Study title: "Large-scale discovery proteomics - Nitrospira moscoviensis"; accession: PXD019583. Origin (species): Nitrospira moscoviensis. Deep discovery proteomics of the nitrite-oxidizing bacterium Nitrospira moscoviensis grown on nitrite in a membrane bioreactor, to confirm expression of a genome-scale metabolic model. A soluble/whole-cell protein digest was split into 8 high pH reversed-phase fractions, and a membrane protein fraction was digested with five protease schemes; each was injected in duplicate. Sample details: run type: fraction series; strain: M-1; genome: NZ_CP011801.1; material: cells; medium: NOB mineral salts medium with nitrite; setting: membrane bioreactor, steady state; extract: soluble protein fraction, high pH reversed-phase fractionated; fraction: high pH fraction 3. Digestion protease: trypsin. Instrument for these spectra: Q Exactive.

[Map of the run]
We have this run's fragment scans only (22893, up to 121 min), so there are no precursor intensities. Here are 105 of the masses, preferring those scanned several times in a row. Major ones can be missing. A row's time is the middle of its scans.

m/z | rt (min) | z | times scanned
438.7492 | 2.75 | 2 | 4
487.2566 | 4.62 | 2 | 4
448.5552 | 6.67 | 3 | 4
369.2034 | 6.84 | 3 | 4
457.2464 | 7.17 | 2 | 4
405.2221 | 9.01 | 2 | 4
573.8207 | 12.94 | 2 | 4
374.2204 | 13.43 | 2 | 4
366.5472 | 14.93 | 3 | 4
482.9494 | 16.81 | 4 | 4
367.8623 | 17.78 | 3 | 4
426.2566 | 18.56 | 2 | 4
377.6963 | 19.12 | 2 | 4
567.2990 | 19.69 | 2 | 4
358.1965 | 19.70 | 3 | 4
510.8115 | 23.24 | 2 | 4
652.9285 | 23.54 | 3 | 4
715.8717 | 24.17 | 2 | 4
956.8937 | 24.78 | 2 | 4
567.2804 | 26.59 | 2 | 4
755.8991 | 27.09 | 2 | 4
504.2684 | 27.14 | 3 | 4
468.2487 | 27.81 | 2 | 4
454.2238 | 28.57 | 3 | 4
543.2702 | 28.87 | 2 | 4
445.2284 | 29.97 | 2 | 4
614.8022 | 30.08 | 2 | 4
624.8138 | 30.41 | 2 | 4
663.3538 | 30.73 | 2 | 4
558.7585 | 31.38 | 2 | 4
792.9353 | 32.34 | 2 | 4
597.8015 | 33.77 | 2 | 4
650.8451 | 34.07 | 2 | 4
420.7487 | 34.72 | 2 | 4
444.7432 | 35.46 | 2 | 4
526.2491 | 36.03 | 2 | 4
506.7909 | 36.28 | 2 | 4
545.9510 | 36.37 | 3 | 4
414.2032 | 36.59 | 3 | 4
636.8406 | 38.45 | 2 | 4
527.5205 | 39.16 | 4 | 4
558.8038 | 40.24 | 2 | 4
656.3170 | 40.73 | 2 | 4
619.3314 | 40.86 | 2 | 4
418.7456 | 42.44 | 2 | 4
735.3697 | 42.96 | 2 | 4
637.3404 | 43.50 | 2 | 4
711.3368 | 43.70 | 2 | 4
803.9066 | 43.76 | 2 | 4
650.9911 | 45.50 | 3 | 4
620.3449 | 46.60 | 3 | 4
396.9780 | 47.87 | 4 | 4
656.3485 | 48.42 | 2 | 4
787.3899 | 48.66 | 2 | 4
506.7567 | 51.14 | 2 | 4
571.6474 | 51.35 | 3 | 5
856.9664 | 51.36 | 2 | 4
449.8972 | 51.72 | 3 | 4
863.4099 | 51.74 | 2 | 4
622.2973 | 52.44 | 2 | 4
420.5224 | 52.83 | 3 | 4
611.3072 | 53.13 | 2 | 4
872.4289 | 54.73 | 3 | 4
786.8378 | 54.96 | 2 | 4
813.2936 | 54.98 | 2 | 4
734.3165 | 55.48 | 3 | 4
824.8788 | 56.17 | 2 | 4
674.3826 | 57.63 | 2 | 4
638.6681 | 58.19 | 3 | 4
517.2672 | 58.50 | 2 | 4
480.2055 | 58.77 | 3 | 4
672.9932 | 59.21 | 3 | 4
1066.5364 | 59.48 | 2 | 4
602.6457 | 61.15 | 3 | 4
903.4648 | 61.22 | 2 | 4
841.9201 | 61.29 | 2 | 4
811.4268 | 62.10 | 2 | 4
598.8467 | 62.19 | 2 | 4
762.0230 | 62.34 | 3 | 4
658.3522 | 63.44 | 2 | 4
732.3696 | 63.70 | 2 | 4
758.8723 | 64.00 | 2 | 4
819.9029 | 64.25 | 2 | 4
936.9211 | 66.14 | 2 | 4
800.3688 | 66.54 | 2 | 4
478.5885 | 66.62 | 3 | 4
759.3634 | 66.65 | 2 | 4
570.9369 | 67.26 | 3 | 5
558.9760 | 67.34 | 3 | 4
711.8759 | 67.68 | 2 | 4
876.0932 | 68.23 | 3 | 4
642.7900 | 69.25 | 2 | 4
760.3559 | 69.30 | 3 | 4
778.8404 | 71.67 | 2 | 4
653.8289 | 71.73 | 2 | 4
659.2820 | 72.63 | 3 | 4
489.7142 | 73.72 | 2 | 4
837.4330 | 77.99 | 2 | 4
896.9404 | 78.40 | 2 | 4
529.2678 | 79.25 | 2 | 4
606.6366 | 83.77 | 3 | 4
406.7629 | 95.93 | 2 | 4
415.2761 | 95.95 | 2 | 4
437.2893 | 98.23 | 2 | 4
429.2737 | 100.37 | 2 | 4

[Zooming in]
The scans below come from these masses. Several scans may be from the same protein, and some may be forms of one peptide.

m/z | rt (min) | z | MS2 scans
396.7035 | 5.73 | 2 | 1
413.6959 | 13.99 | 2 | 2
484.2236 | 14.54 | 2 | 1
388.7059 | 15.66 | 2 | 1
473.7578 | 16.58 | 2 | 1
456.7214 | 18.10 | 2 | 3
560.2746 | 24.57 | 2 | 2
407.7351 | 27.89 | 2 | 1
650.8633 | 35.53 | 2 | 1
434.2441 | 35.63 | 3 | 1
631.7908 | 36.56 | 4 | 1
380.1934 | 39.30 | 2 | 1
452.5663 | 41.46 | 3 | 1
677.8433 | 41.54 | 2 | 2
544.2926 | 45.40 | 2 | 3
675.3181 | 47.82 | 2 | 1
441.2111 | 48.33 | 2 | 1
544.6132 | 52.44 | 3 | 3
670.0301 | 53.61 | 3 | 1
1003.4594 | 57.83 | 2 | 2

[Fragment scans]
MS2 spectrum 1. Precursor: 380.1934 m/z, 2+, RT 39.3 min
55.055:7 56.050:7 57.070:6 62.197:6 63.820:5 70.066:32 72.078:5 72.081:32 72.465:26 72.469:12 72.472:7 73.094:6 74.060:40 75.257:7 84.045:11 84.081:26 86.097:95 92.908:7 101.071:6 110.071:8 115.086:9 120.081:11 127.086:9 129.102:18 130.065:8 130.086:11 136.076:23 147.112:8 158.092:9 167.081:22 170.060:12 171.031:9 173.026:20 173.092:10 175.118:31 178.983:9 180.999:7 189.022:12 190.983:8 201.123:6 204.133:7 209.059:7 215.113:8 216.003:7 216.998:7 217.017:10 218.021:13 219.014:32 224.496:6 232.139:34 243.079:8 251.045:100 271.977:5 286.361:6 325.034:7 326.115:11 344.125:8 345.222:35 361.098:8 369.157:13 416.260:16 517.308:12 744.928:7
Best match: (pyro)-QMTALGR - 0.99
Source protein: Cobalt-precorrin-8X methylmutase (cbiC, A0A0K2GAX8)
Explained peaks: imm L/I = 86.097, imm T = 74.060, y3 = 345.222, y2 = 232.139, y1 = 175.118, y4 = 416.260, y5 = 517.308, b3-H2O = 326.115, a1 = 84.045, y1-NH3 = 158.092, b3 = 344.125, b2 = 243.079, y2-NH3 = 215.113, imm Q = 101.071

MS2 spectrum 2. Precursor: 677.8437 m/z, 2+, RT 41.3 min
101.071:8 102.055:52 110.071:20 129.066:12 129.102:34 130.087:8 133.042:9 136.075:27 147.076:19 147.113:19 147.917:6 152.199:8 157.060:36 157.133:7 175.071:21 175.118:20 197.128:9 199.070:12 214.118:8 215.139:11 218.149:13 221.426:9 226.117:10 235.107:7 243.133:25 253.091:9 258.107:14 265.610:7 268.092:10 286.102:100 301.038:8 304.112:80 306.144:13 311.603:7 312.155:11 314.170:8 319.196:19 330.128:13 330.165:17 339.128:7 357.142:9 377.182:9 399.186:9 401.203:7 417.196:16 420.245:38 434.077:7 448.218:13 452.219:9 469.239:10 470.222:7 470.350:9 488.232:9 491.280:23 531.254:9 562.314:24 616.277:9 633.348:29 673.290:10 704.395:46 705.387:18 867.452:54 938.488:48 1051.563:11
Best match: SSELAYAAAATTAK - 0.99
Source protein: Beta-N-acetylglucosaminidase (nagZ, A0A0K2G6R4)
Explained peaks: b3-H2O = 286.102, b3 = 304.112, y9 = 867.452, imm E = 102.055, y10 = 938.488, y8 = 704.395, y4 = 420.245, b2-H2O = 157.060, y1-H2O = 129.102, y7 = 633.348, imm Y = 136.075, EL internal = 243.133, y6 = 562.314, y5 = 491.280, b2 = 175.071, y1 = 147.113, y3 = 319.196, a2 = 147.076, SEL internal = 330.165, b4 = 417.196, AYA internal = 306.144, y2 = 218.149, EL-CO internal = 215.139, SEL-H2O internal = 312.155, y11 = 1051.563, b4-H2O = 399.186, AYAA internal = 377.182, b5 = 488.232, y1-NH3 = 130.087, AAA internal = 214.118, ELA internal = 314.170, SELA internal = 401.203, b5-H2O = 470.222, AY internal = 235.107

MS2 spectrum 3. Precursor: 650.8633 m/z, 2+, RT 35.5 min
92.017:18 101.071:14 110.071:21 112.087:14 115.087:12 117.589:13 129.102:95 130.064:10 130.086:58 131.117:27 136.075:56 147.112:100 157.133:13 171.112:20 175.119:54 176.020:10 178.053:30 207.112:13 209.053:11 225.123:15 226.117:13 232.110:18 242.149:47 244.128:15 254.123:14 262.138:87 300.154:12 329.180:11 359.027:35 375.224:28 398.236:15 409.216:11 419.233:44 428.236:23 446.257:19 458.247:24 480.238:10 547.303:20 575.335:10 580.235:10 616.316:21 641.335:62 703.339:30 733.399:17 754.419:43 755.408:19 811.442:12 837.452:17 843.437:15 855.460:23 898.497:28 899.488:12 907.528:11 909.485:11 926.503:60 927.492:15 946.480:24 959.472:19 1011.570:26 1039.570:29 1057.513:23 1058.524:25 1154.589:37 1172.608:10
Best match: NREVAAITALDK - 0.99
Source protein: Beta-N-acetylglucosaminidase (nagZ, A0A0K2G6R4)
Explained peaks: y1 = 147.112, y1-H2O = 129.102, y2 = 262.138, b6 = 641.335, b9 = 926.503, y1-NH3 = 130.086, VAA internal = 242.149, b8-H2O++ = 419.233, b7 = 754.419, b10 = 1039.570, y3 = 375.224, b8++ = 428.236, b8 = 855.460, y5 = 547.303, y4 = 446.257, b8-H2O = 837.452, y2-H2O = 244.128, imm R-NH3 = 112.087, b2-NH3 = 254.123, EVA internal = 300.154, b9-NH3 = 909.485

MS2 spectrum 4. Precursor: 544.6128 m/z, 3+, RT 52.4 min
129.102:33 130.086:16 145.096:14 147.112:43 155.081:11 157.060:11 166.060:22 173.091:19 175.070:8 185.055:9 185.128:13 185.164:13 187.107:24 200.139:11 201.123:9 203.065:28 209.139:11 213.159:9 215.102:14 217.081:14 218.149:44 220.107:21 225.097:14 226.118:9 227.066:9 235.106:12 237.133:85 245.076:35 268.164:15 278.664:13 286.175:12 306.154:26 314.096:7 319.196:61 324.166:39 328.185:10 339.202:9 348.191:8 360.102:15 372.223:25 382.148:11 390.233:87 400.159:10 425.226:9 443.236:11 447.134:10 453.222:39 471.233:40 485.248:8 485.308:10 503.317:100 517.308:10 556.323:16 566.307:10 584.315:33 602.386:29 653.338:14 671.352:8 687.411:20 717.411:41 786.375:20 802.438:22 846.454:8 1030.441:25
Best match: VHSFISDEDVIATAK - 0.99
Source protein: Cobalt-precorrin-8X methylmutase (cbiC, A0A0K2GAX8)
Explained peaks: y5 = 503.317, y4 = 390.233, b2 = 237.133, y3 = 319.196, y2 = 218.149, y1 = 147.112, y7 = 717.411, b4 = 471.233, b3 = 324.166, b4-H2O = 453.222, DE internal = 245.076, y1-H2O = 129.102, b5 = 584.315, y6 = 602.386, SD internal = 203.065, b3-H2O = 306.154, y4-H2O = 372.223, b9 = 1030.441, y4-NH3++ = 187.107, b7 = 786.375, AT internal = 173.091, a5 = 556.323, y1-NH3 = 130.086, DED internal = 360.102, IAT-H2O internal = 268.164, AT-CO internal = 145.096, DE-CO internal = 217.081, DV internal = 215.102, HS internal = 225.097, b6-H2O = 653.338, VI-CO internal = 185.164, IA internal = 185.128, IAT internal = 286.175, SF internal = 235.106, AT-H2O internal = 155.081, a2 = 209.139, y2-H2O = 200.139, a4 = 443.236, SDED internal = 447.134, DVI internal = 328.185, b5-H2O = 566.307, y5-H2O = 485.308, DE-H2O internal = 227.066, SD-H2O internal = 185.055, y2-NH3 = 201.123, VI internal = 213.159, y8 = 846.454, b6 = 671.352, HSFI internal = 485.248, SFI internal = 348.191, SD-CO internal = 175.070

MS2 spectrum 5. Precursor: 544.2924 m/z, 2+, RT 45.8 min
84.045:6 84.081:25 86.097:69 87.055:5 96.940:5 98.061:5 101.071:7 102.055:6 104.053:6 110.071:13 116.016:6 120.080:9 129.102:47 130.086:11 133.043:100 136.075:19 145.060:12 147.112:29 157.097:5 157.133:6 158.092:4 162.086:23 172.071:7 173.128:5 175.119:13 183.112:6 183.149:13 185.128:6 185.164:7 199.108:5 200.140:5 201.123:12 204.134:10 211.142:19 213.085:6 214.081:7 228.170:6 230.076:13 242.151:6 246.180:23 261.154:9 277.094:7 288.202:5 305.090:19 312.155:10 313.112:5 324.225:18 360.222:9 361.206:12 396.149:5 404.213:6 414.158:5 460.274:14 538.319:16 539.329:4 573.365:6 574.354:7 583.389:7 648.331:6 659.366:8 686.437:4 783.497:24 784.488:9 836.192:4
Best match: SGC(cam)PLLVDVK - 0.99
Source protein: Cobalt-precorrin-8X methylmutase (cbiC, A0A0K2GAX8)
Explained peaks: imm C(cam) = 133.043, imm L/I = 86.097, y1-H2O = 129.102, y1 = 147.112, imm K-NH3 = 84.081, y7 = 783.497, y2 = 246.180, b3 = 305.090, PLL internal = 324.225, PLLVD internal = 538.319, y4 = 460.274, b2 = 145.060, y3 = 361.206, y1-NH3 = 130.086, a3 = 277.094, y2-H2O = 228.170, y5 = 573.365, y6 = 686.437

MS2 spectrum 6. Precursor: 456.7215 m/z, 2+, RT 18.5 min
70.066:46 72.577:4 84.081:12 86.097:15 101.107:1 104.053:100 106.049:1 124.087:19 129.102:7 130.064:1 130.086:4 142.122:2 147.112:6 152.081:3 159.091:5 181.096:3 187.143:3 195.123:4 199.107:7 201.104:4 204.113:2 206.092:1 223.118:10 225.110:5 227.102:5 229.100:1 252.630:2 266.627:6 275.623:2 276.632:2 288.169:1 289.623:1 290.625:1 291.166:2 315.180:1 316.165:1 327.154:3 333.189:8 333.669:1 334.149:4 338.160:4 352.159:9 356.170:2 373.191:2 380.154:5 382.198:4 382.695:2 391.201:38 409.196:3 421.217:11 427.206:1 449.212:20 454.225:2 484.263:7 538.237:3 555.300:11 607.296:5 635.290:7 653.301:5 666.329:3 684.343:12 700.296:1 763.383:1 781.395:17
Best match: unidentified

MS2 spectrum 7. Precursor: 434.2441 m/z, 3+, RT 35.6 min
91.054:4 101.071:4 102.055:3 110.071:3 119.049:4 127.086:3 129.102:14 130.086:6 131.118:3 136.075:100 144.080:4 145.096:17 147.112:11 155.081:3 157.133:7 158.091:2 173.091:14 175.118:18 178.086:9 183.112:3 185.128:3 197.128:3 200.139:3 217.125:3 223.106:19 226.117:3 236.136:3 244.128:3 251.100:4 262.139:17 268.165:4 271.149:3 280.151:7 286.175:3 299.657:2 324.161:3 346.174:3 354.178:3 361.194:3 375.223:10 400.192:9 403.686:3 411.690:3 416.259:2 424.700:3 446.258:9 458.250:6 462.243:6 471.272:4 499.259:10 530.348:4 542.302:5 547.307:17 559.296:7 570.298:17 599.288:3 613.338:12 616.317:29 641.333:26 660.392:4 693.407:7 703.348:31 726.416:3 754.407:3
Same neutral mass as scan 3, in a different charge state and at about the same time. The peaks in common include scan 3's b6, y1, y2, y3, y4 and y5.
Best match: NREVAAITALDK - 0.99
Source protein: Beta-N-acetylglucosaminidase (nagZ, A0A0K2G6R4)
Explained peaks: b6 = 641.333, y2 = 262.139, b5 = 570.298, y5 = 547.307, y1-H2O = 129.102, a6 = 613.338, y1 = 147.112, y3 = 375.223, b4 = 499.259, y4 = 446.258, b3 = 400.192, y1-NH3 = 130.086, a5 = 542.302, y6 = 660.392, AIT-H2O internal = 268.165, AIT internal = 286.175, imm E = 102.055, y2-H2O = 244.128, b2 = 271.149

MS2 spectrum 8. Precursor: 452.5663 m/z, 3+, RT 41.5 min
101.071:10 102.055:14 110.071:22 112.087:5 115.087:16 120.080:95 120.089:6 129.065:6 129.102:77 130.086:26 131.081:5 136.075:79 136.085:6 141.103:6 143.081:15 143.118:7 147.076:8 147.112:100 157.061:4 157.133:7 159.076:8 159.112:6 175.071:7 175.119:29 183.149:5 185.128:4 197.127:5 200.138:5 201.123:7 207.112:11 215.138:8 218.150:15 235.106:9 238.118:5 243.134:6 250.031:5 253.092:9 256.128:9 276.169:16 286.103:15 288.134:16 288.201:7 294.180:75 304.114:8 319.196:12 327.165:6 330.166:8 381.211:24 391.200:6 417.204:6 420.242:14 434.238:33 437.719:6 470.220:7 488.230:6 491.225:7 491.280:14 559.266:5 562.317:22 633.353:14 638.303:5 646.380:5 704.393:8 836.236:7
Best match: SSELAYAAAATTAK selected as M+1 - 0.99
Source protein: Beta-N-acetylglucosaminidase (nagZ, A0A0K2G6R4)
Explained peaks: y1 = 147.112, imm Y = 136.075, y1-H2O = 129.102, y9++ = 434.238, y1-NH3 = 130.086, y6 = 562.317, y2 = 218.150, b3-H2O = 286.103, y4 = 420.242, imm E = 102.055, y5 = 491.280, y7 = 633.353, y3 = 319.196, a2 = 147.076, SEL internal = 330.166, b3 = 304.114, y8 = 704.393, y2-NH3 = 201.123, b5-H2O = 470.220, b2 = 175.071, b4 = 417.204, b5 = 488.230, y2-H2O = 200.138, b2-H2O = 157.061

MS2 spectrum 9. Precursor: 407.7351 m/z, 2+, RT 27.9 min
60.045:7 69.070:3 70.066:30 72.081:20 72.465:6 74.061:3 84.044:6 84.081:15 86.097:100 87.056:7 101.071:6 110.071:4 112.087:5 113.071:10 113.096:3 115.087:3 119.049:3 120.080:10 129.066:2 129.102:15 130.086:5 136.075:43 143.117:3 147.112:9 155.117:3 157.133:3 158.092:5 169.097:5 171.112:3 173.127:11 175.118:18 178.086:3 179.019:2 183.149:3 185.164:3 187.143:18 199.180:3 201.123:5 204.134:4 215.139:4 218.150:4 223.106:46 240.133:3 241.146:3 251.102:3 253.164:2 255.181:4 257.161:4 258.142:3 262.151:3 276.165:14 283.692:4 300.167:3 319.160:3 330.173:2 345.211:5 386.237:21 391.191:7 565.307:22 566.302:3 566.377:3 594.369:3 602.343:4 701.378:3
Best match: LSLDPAAK - 0.98
Source protein: Uncharacterized protein (NITMOv2_0434, A0A0K2G7F9)
Explained peaks: imm L/I = 86.097, imm P = 70.066, y4 = 386.237, imm K-NH3 = 84.081, y1-H2O = 129.102, a2 = 173.127, y1 = 147.112, imm S = 60.045, b2 = 201.123, y1-NH3 = 130.086, y2 = 218.150, PAA internal = 240.133, y7 = 701.378

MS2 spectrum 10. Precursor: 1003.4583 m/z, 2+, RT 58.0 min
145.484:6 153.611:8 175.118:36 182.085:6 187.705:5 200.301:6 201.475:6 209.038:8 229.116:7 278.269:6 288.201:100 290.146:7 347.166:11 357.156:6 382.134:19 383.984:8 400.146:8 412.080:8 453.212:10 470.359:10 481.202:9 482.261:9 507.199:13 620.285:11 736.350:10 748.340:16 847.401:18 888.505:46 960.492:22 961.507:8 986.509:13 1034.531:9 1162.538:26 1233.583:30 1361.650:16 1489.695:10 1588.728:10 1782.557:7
Best match: EGSGSVQQASDIVQLC(cam)GDR - 0.99
Source protein: 4-hydroxy-tetrahydrodipicolinate synthase (dapA, A0A0K2G8B5)
Explained peaks: y1 = 175.118, y11 = 1233.583, y10 = 1162.538, y8 = 960.492, y7 = 847.401, y6 = 748.340, y12 = 1361.650, y4 = 507.199, y3 = 347.166, y5 = 620.285, y13 = 1489.695, y13-H2O++ = 736.350, b5-H2O = 400.146, y2 = 290.146, DI internal = 229.116

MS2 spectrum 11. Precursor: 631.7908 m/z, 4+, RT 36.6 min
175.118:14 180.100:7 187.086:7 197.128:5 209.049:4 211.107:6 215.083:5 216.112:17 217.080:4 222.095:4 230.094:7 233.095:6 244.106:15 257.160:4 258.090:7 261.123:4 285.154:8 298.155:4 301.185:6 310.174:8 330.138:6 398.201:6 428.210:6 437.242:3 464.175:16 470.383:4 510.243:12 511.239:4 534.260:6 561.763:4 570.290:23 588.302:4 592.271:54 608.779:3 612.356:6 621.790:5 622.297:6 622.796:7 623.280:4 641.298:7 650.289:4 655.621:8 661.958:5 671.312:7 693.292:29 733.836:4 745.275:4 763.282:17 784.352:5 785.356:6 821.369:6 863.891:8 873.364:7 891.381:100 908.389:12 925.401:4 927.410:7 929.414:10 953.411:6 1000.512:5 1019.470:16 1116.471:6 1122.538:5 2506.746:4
Best match: GTNGIVPC(cam)GTTGESATLSHEEHNR - 0.90
Source protein: 4-hydroxy-tetrahydrodipicolinate synthase (dapA, A0A0K2G8B5)
Explained peaks: y22++++ = 592.271, y1 = 175.118, y7 = 908.389, NGI internal = 285.154, b4 = 330.138, y14++ = 784.352, y8++ = 511.239, y9++ = 561.763

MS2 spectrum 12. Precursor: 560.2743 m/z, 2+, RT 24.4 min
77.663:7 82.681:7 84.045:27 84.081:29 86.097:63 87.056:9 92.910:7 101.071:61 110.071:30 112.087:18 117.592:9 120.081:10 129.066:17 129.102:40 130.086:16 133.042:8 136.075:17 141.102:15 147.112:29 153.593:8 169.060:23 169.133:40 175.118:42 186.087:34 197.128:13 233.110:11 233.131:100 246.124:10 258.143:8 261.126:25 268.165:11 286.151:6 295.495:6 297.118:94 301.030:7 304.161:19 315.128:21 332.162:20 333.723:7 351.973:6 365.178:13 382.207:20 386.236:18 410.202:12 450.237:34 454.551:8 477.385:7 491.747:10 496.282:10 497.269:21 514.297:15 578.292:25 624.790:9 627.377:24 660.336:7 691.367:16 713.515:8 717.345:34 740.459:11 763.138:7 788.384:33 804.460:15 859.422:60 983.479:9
Best match: M(ox)IAAGLNEER - 0.99
Source protein: Cobalt-precorrin-8X methylmutase (cbiC, A0A0K2GAX8)
Explained peaks: a2 = 233.131, imm L/I = 86.097, y8 = 859.422, y1 = 175.118, y6 = 717.345, y7 = 788.384, imm E-H2O = 84.045, b2 = 261.126, b3 = 332.162, y2 = 304.161, imm R-NH3 = 112.087, b2-CH4SO = 197.128, b3-CH4SO = 268.165, imm N = 87.056, y5 = 660.336, y2-H2O = 286.151
Likely also present: EGQLIQGM(ox)VK, charge 2, m/z 559.79; its peaks: y1 = 147.112, b3 = 315.128, y4 = 450.237, y5 = 578.292, y7 = 804.460

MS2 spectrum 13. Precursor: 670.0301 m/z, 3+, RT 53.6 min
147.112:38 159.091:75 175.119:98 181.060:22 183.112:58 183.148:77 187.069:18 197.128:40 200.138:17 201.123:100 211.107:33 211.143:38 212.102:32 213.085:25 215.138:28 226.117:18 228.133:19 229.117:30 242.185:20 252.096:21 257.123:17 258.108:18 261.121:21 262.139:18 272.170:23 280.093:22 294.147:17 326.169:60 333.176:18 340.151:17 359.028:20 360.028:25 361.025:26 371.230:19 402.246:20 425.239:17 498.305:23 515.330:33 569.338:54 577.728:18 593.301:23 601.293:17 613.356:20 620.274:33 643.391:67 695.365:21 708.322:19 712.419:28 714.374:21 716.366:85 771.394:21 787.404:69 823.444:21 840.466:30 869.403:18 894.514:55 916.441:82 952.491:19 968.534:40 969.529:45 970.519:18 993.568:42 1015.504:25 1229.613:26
Best match: AKAGAVAPLDVVEAGQEVQR - 0.99
Source protein: Putative Outer membrane efflux protein (NITMOv2_4293, A0A0K2GI97)
Explained peaks: y1 = 175.119, y6 = 716.366, y8 = 916.441, y7 = 787.404, PLD internal = 326.169, b2-NH3 = 183.112, b10 = 894.514, b7 = 569.338, b11 = 993.568, y11 = 1229.613, y9 = 1015.504, b6 = 498.305, y3 = 402.246, GAV internal = 228.133, EAG internal = 258.108, AGQ internal = 257.123, b2 = 200.138, PLDV internal = 425.239

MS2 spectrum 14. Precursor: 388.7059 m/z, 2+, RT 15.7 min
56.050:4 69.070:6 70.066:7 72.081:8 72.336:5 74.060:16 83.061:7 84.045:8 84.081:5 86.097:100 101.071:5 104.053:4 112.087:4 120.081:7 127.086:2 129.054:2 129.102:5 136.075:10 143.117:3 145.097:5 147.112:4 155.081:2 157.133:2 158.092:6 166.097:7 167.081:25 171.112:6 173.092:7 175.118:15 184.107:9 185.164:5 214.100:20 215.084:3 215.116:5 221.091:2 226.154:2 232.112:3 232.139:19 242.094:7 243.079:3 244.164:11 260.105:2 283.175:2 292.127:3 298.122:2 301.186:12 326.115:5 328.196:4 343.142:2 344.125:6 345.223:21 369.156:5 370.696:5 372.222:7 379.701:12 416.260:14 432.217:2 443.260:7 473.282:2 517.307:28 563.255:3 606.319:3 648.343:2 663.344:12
Compared with scan 1, this peptide measures about 17.02 Da heavier. The peaks in common include scan 1's y1, y2, y3, y4 and y5. Moved by the same mass: that scan's b2 to 260.105.
Best match: QMTALGR - 0.99
Source protein: Cobalt-precorrin-8X methylmutase (cbiC, A0A0K2GAX8)
Explained peaks: imm L/I = 86.097, y5 = 517.307, y3 = 345.223, y2 = 232.139, imm T = 74.060, y1 = 175.118, y4 = 416.260, p-H2O++ = 379.701, imm Q-NH3 = 84.045, TA internal = 173.092, b2-H2O = 242.094, b3-NH3 = 344.125, y1-NH3 = 158.092, LG internal = 171.112, a1 = 101.071, TA-CO internal = 145.097, y2-NH3 = 215.116, imm M = 104.053, y3-NH3 = 328.196, imm R-NH3 = 112.087, LG-CO internal = 143.117, a2 = 232.112, b2-NH3 = 243.079, TA-H2O internal = 155.081, y6 = 648.343, b2 = 260.105, b3-H2O = 343.142

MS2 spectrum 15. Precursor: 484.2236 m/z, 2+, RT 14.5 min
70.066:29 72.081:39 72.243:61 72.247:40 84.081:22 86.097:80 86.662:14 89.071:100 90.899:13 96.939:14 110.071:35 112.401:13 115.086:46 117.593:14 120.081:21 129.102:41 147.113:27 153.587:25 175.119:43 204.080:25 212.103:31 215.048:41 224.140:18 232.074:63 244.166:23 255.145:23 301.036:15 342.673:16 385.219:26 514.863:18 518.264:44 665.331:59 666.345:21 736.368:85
Best match: AC(cam)AFSNAAR - 0.99
Source protein: 2-methylcitrate dehydratase (prpD, A0A0K2G6A2)
Explained peaks: y7 = 736.368, b2 = 232.074, y6 = 665.331, y5 = 518.264, y1 = 175.119, a2 = 204.080, imm F = 120.081

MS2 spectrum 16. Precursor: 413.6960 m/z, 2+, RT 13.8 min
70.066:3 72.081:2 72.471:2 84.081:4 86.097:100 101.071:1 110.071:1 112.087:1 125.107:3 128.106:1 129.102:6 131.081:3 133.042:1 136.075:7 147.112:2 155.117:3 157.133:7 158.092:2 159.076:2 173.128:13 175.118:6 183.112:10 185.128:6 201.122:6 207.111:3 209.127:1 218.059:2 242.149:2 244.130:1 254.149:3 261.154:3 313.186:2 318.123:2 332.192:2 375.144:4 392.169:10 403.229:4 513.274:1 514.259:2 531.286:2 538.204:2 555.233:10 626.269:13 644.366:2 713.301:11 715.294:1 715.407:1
Best match: LSAYGC(cam)R - 0.99
Source protein: Cobalt-precorrin-8X methylmutase (cbiC, A0A0K2GAX8)
Explained peaks: imm L/I = 86.097, y5 = 626.269, a2 = 173.128, y6 = 713.301, b2-H2O = 183.112, y3 = 392.169, y4 = 555.233, imm Y = 136.075, b2 = 201.122, y1 = 175.118, y3-NH3 = 375.144, b3-H2O = 254.149, SA-CO internal = 131.081, GC(cam) internal = 218.059, y2-NH3 = 318.123, y1-NH3 = 158.092, y4-NH3 = 538.204, SA internal = 159.076, imm C(cam) = 133.042, imm R-NH3 = 112.087

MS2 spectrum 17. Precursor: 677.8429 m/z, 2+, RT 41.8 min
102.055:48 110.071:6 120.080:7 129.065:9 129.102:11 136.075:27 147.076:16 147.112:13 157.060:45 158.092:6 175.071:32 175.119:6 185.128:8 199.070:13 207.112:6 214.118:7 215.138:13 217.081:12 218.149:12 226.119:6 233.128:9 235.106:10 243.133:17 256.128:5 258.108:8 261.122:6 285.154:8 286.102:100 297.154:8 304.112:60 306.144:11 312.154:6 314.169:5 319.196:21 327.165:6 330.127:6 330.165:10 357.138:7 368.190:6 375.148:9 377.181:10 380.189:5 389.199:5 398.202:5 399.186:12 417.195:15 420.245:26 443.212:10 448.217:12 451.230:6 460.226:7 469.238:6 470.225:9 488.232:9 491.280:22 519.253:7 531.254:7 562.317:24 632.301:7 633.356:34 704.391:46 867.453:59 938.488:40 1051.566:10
Same precursor as scan 2 and at about the same time. Shared peaks include that scan's y4, y5, y6, y7, y8, y9, y10 and y11.
Best match: SSELAYAAAATTAK - 0.99
Source protein: Beta-N-acetylglucosaminidase (nagZ, A0A0K2G6R4)
Explained peaks: b3-H2O = 286.102, b3 = 304.112, y9 = 867.453, imm E = 102.055, y8 = 704.391, b2-H2O = 157.060, y10 = 938.488, y7 = 633.356, b2 = 175.071, imm Y = 136.075, y4 = 420.245, y6 = 562.317, y5 = 491.280, y3 = 319.196, EL internal = 243.133, a2 = 147.076, b4 = 417.195, SE-H2O internal = 199.070, y1 = 147.112, EL-CO internal = 215.138, SE internal = 217.081, y2 = 218.149, b4-H2O = 399.186, AYA internal = 306.144, y1-H2O = 129.102, AY internal = 235.106, AYAA internal = 377.181, SEL internal = 330.165, y11 = 1051.566, b5-H2O = 470.225, b5 = 488.232, AAAA internal = 285.154, LA internal = 185.128, AAA internal = 214.118, SEL-H2O internal = 312.154, AY-CO internal = 207.112, ELA internal = 314.169, a4 = 389.199

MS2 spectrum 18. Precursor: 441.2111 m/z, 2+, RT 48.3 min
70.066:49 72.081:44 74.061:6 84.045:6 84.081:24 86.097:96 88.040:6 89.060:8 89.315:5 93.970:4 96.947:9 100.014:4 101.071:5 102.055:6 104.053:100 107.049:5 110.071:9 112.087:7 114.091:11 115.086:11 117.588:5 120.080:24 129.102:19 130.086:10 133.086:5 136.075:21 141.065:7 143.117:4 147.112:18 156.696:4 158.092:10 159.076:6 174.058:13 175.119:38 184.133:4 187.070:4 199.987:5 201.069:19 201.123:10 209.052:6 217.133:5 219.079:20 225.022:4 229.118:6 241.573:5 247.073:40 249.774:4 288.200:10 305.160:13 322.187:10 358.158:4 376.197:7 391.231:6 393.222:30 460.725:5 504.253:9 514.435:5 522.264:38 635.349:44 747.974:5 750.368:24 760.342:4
Best match: MDIEAFR - 0.99
Source protein: Uncharacterized protein (NITMOv2_2447, A0A0K2GD27)
Explained peaks: imm M = 104.053, imm L/I = 86.097, y5 = 635.349, b2 = 247.073, y4 = 522.264, y1 = 175.119, y3 = 393.222, imm F = 120.080, y6 = 750.368, a2 = 219.079, y2-NH3 = 305.160, y2 = 322.187, DI-CO internal = 201.123, y1-NH3 = 158.092, y4-H2O = 504.253, imm R-NH3 = 112.087, y3-NH3 = 376.197, imm E = 102.055, imm E-H2O = 84.045, DI internal = 229.118, imm D = 88.040, DIE internal = 358.158

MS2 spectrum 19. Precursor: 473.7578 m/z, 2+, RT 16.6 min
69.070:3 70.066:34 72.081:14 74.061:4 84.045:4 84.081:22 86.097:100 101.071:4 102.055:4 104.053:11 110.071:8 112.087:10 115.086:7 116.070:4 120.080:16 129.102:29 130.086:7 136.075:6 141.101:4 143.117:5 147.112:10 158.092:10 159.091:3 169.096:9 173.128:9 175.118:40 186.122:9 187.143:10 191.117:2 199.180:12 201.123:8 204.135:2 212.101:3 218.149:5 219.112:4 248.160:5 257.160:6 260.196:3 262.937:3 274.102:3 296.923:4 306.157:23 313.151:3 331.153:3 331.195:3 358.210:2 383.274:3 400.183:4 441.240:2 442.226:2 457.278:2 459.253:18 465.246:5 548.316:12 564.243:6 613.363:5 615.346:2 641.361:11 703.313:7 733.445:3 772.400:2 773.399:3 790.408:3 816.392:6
Best match: LLREEMR - 0.80
Source protein: Beta-N-acetylglucosaminidase (nagZ, A0A0K2G6R4), if the peptide is right
Explained peaks: imm L/I = 86.097, y1 = 175.118, y2 = 306.157, a2 = 199.180, imm M = 104.053, b5 = 641.361, y1-NH3 = 158.092, imm R-NH3 = 112.087, y5-NH3 = 703.313, y4 = 564.243, y6-NH3 = 816.392, a5 = 613.363, p-NH3++ = 465.246, imm E = 102.055, imm E-H2O = 84.045, b3 = 383.274, b6 = 772.400

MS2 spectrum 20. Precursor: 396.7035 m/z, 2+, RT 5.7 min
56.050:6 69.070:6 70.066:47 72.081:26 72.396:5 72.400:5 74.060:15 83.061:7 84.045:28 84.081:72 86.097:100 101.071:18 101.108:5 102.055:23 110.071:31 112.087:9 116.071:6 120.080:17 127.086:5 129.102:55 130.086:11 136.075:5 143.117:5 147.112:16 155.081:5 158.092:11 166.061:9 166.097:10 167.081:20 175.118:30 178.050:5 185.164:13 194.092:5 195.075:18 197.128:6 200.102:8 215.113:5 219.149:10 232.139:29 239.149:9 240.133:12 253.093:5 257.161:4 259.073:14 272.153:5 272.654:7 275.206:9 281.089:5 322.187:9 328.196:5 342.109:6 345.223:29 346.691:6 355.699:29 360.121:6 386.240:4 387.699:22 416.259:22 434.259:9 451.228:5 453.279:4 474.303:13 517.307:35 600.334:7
Compared with scan 14, the neutral mass is about 16.00 Da heavier. Shared peaks include that scan's y1, y2, y3, y4 and y5.
Best match: QM(ox)TALGR - 0.99
Source protein: Cobalt-precorrin-8X methylmutase (cbiC, A0A0K2GAX8)
Explained peaks: imm L/I = 86.097, y5 = 517.307, y1 = 175.118, y2 = 232.139, y3 = 345.223, imm Q-NH3 = 84.045, p-H2O++ = 387.699, y4 = 416.259, a1 = 101.071, imm T = 74.060, b2-NH3 = 259.073, y1-NH3 = 158.092, imm R-NH3 = 112.087, b3-NH3 = 360.121, y2-NH3 = 215.113, y3-NH3 = 328.196

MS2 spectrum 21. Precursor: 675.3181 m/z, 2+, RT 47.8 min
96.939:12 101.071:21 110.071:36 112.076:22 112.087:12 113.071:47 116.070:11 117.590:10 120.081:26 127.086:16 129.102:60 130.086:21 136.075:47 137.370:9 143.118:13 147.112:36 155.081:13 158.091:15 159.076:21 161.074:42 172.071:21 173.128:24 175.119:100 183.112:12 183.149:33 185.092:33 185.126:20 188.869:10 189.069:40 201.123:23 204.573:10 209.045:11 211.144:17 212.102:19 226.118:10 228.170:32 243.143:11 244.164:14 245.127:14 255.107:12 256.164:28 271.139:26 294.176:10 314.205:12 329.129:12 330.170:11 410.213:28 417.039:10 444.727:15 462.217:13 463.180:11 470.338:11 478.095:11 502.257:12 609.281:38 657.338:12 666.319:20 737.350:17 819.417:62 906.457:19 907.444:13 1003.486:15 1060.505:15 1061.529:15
Best match: GMTGPSPIFEGEK - 0.98
Source protein: 2-methylcitrate dehydratase (prpD, A0A0K2G6A2)
Explained peaks: y7 = 819.417, y1-H2O = 129.102, a2 = 161.074, b2 = 189.069, y5 = 609.281, y1 = 147.112, y7++ = 410.213, imm F = 120.081, y1-NH3 = 130.086, p-H2O++ = 666.319, y8 = 906.457, y8-H2O++ = 444.727, y4 = 462.217, y9++ = 502.257, b4-H2O = 329.129, FEGE internal = 463.180

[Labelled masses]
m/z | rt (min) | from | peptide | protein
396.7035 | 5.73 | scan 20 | QM(ox)TALGR | cbiC
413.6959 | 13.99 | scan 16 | LSAYGC(cam)R | cbiC
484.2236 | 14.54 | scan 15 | AC(cam)AFSNAAR | prpD
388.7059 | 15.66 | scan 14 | QMTALGR | cbiC
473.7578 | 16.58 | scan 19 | LLREEMR (uncertain) | nagZ, if the peptide is right
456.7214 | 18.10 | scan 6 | unlabelled | -
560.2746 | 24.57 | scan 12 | M(ox)IAAGLNEER | cbiC
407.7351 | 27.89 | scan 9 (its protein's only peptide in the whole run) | LSLDPAAK | Uncharacterized protein (A0A0K2G7F9) (rests on one peptide)
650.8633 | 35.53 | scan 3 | NREVAAITALDK | nagZ
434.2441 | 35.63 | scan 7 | NREVAAITALDK | nagZ
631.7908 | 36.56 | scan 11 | GTNGIVPC(cam)GTTGESATLSHEEHNR | dapA
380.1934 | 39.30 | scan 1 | (pyro)-QMTALGR | cbiC
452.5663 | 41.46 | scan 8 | SSELAYAAAATTAK selected as M+1 | nagZ
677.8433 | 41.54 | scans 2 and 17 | SSELAYAAAATTAK | nagZ
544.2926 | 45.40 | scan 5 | SGC(cam)PLLVDVK | cbiC
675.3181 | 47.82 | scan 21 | GMTGPSPIFEGEK | prpD
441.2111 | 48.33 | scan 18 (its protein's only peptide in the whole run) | MDIEAFR | Uncharacterized protein (A0A0K2GD27) (rests on one peptide)
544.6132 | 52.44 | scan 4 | VHSFISDEDVIATAK | cbiC
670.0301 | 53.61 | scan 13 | AKAGAVAPLDVVEAGQEVQR | Putative Outer membrane efflux protein (A0A0K2GI97)
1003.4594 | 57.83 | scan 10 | EGSGSVQQASDIVQLC(cam)GDR | dapA

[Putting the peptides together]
- Scans 1, 4, 5, 12, 14, 16 and 20: 5 peptides of Cobalt-precorrin-8X methylmutase (cbiC, A0A0K2GAX8). These scans cover residues 6-12 and 71-112 of its 216 residues.
- Scans 2, 3, 7, 8 and 17: 2 peptides of Beta-N-acetylglucosaminidase (nagZ, A0A0K2G6R4). These scans cover residues 98-111 and 290-301 of its 367 residues. Scan 19 may belong here too.
- Scans 10 and 11: 2 peptides of 4-hydroxy-tetrahydrodipicolinate synthase (dapA, A0A0K2G8B5). These scans cover residues 34-57 and 161-179 of its 290 residues.
- Scans 15 and 21: 2 peptides of 2-methylcitrate dehydratase (prpD, A0A0K2G6A2). These scans cover residues 199-207 and 219-231 of its 475 residues.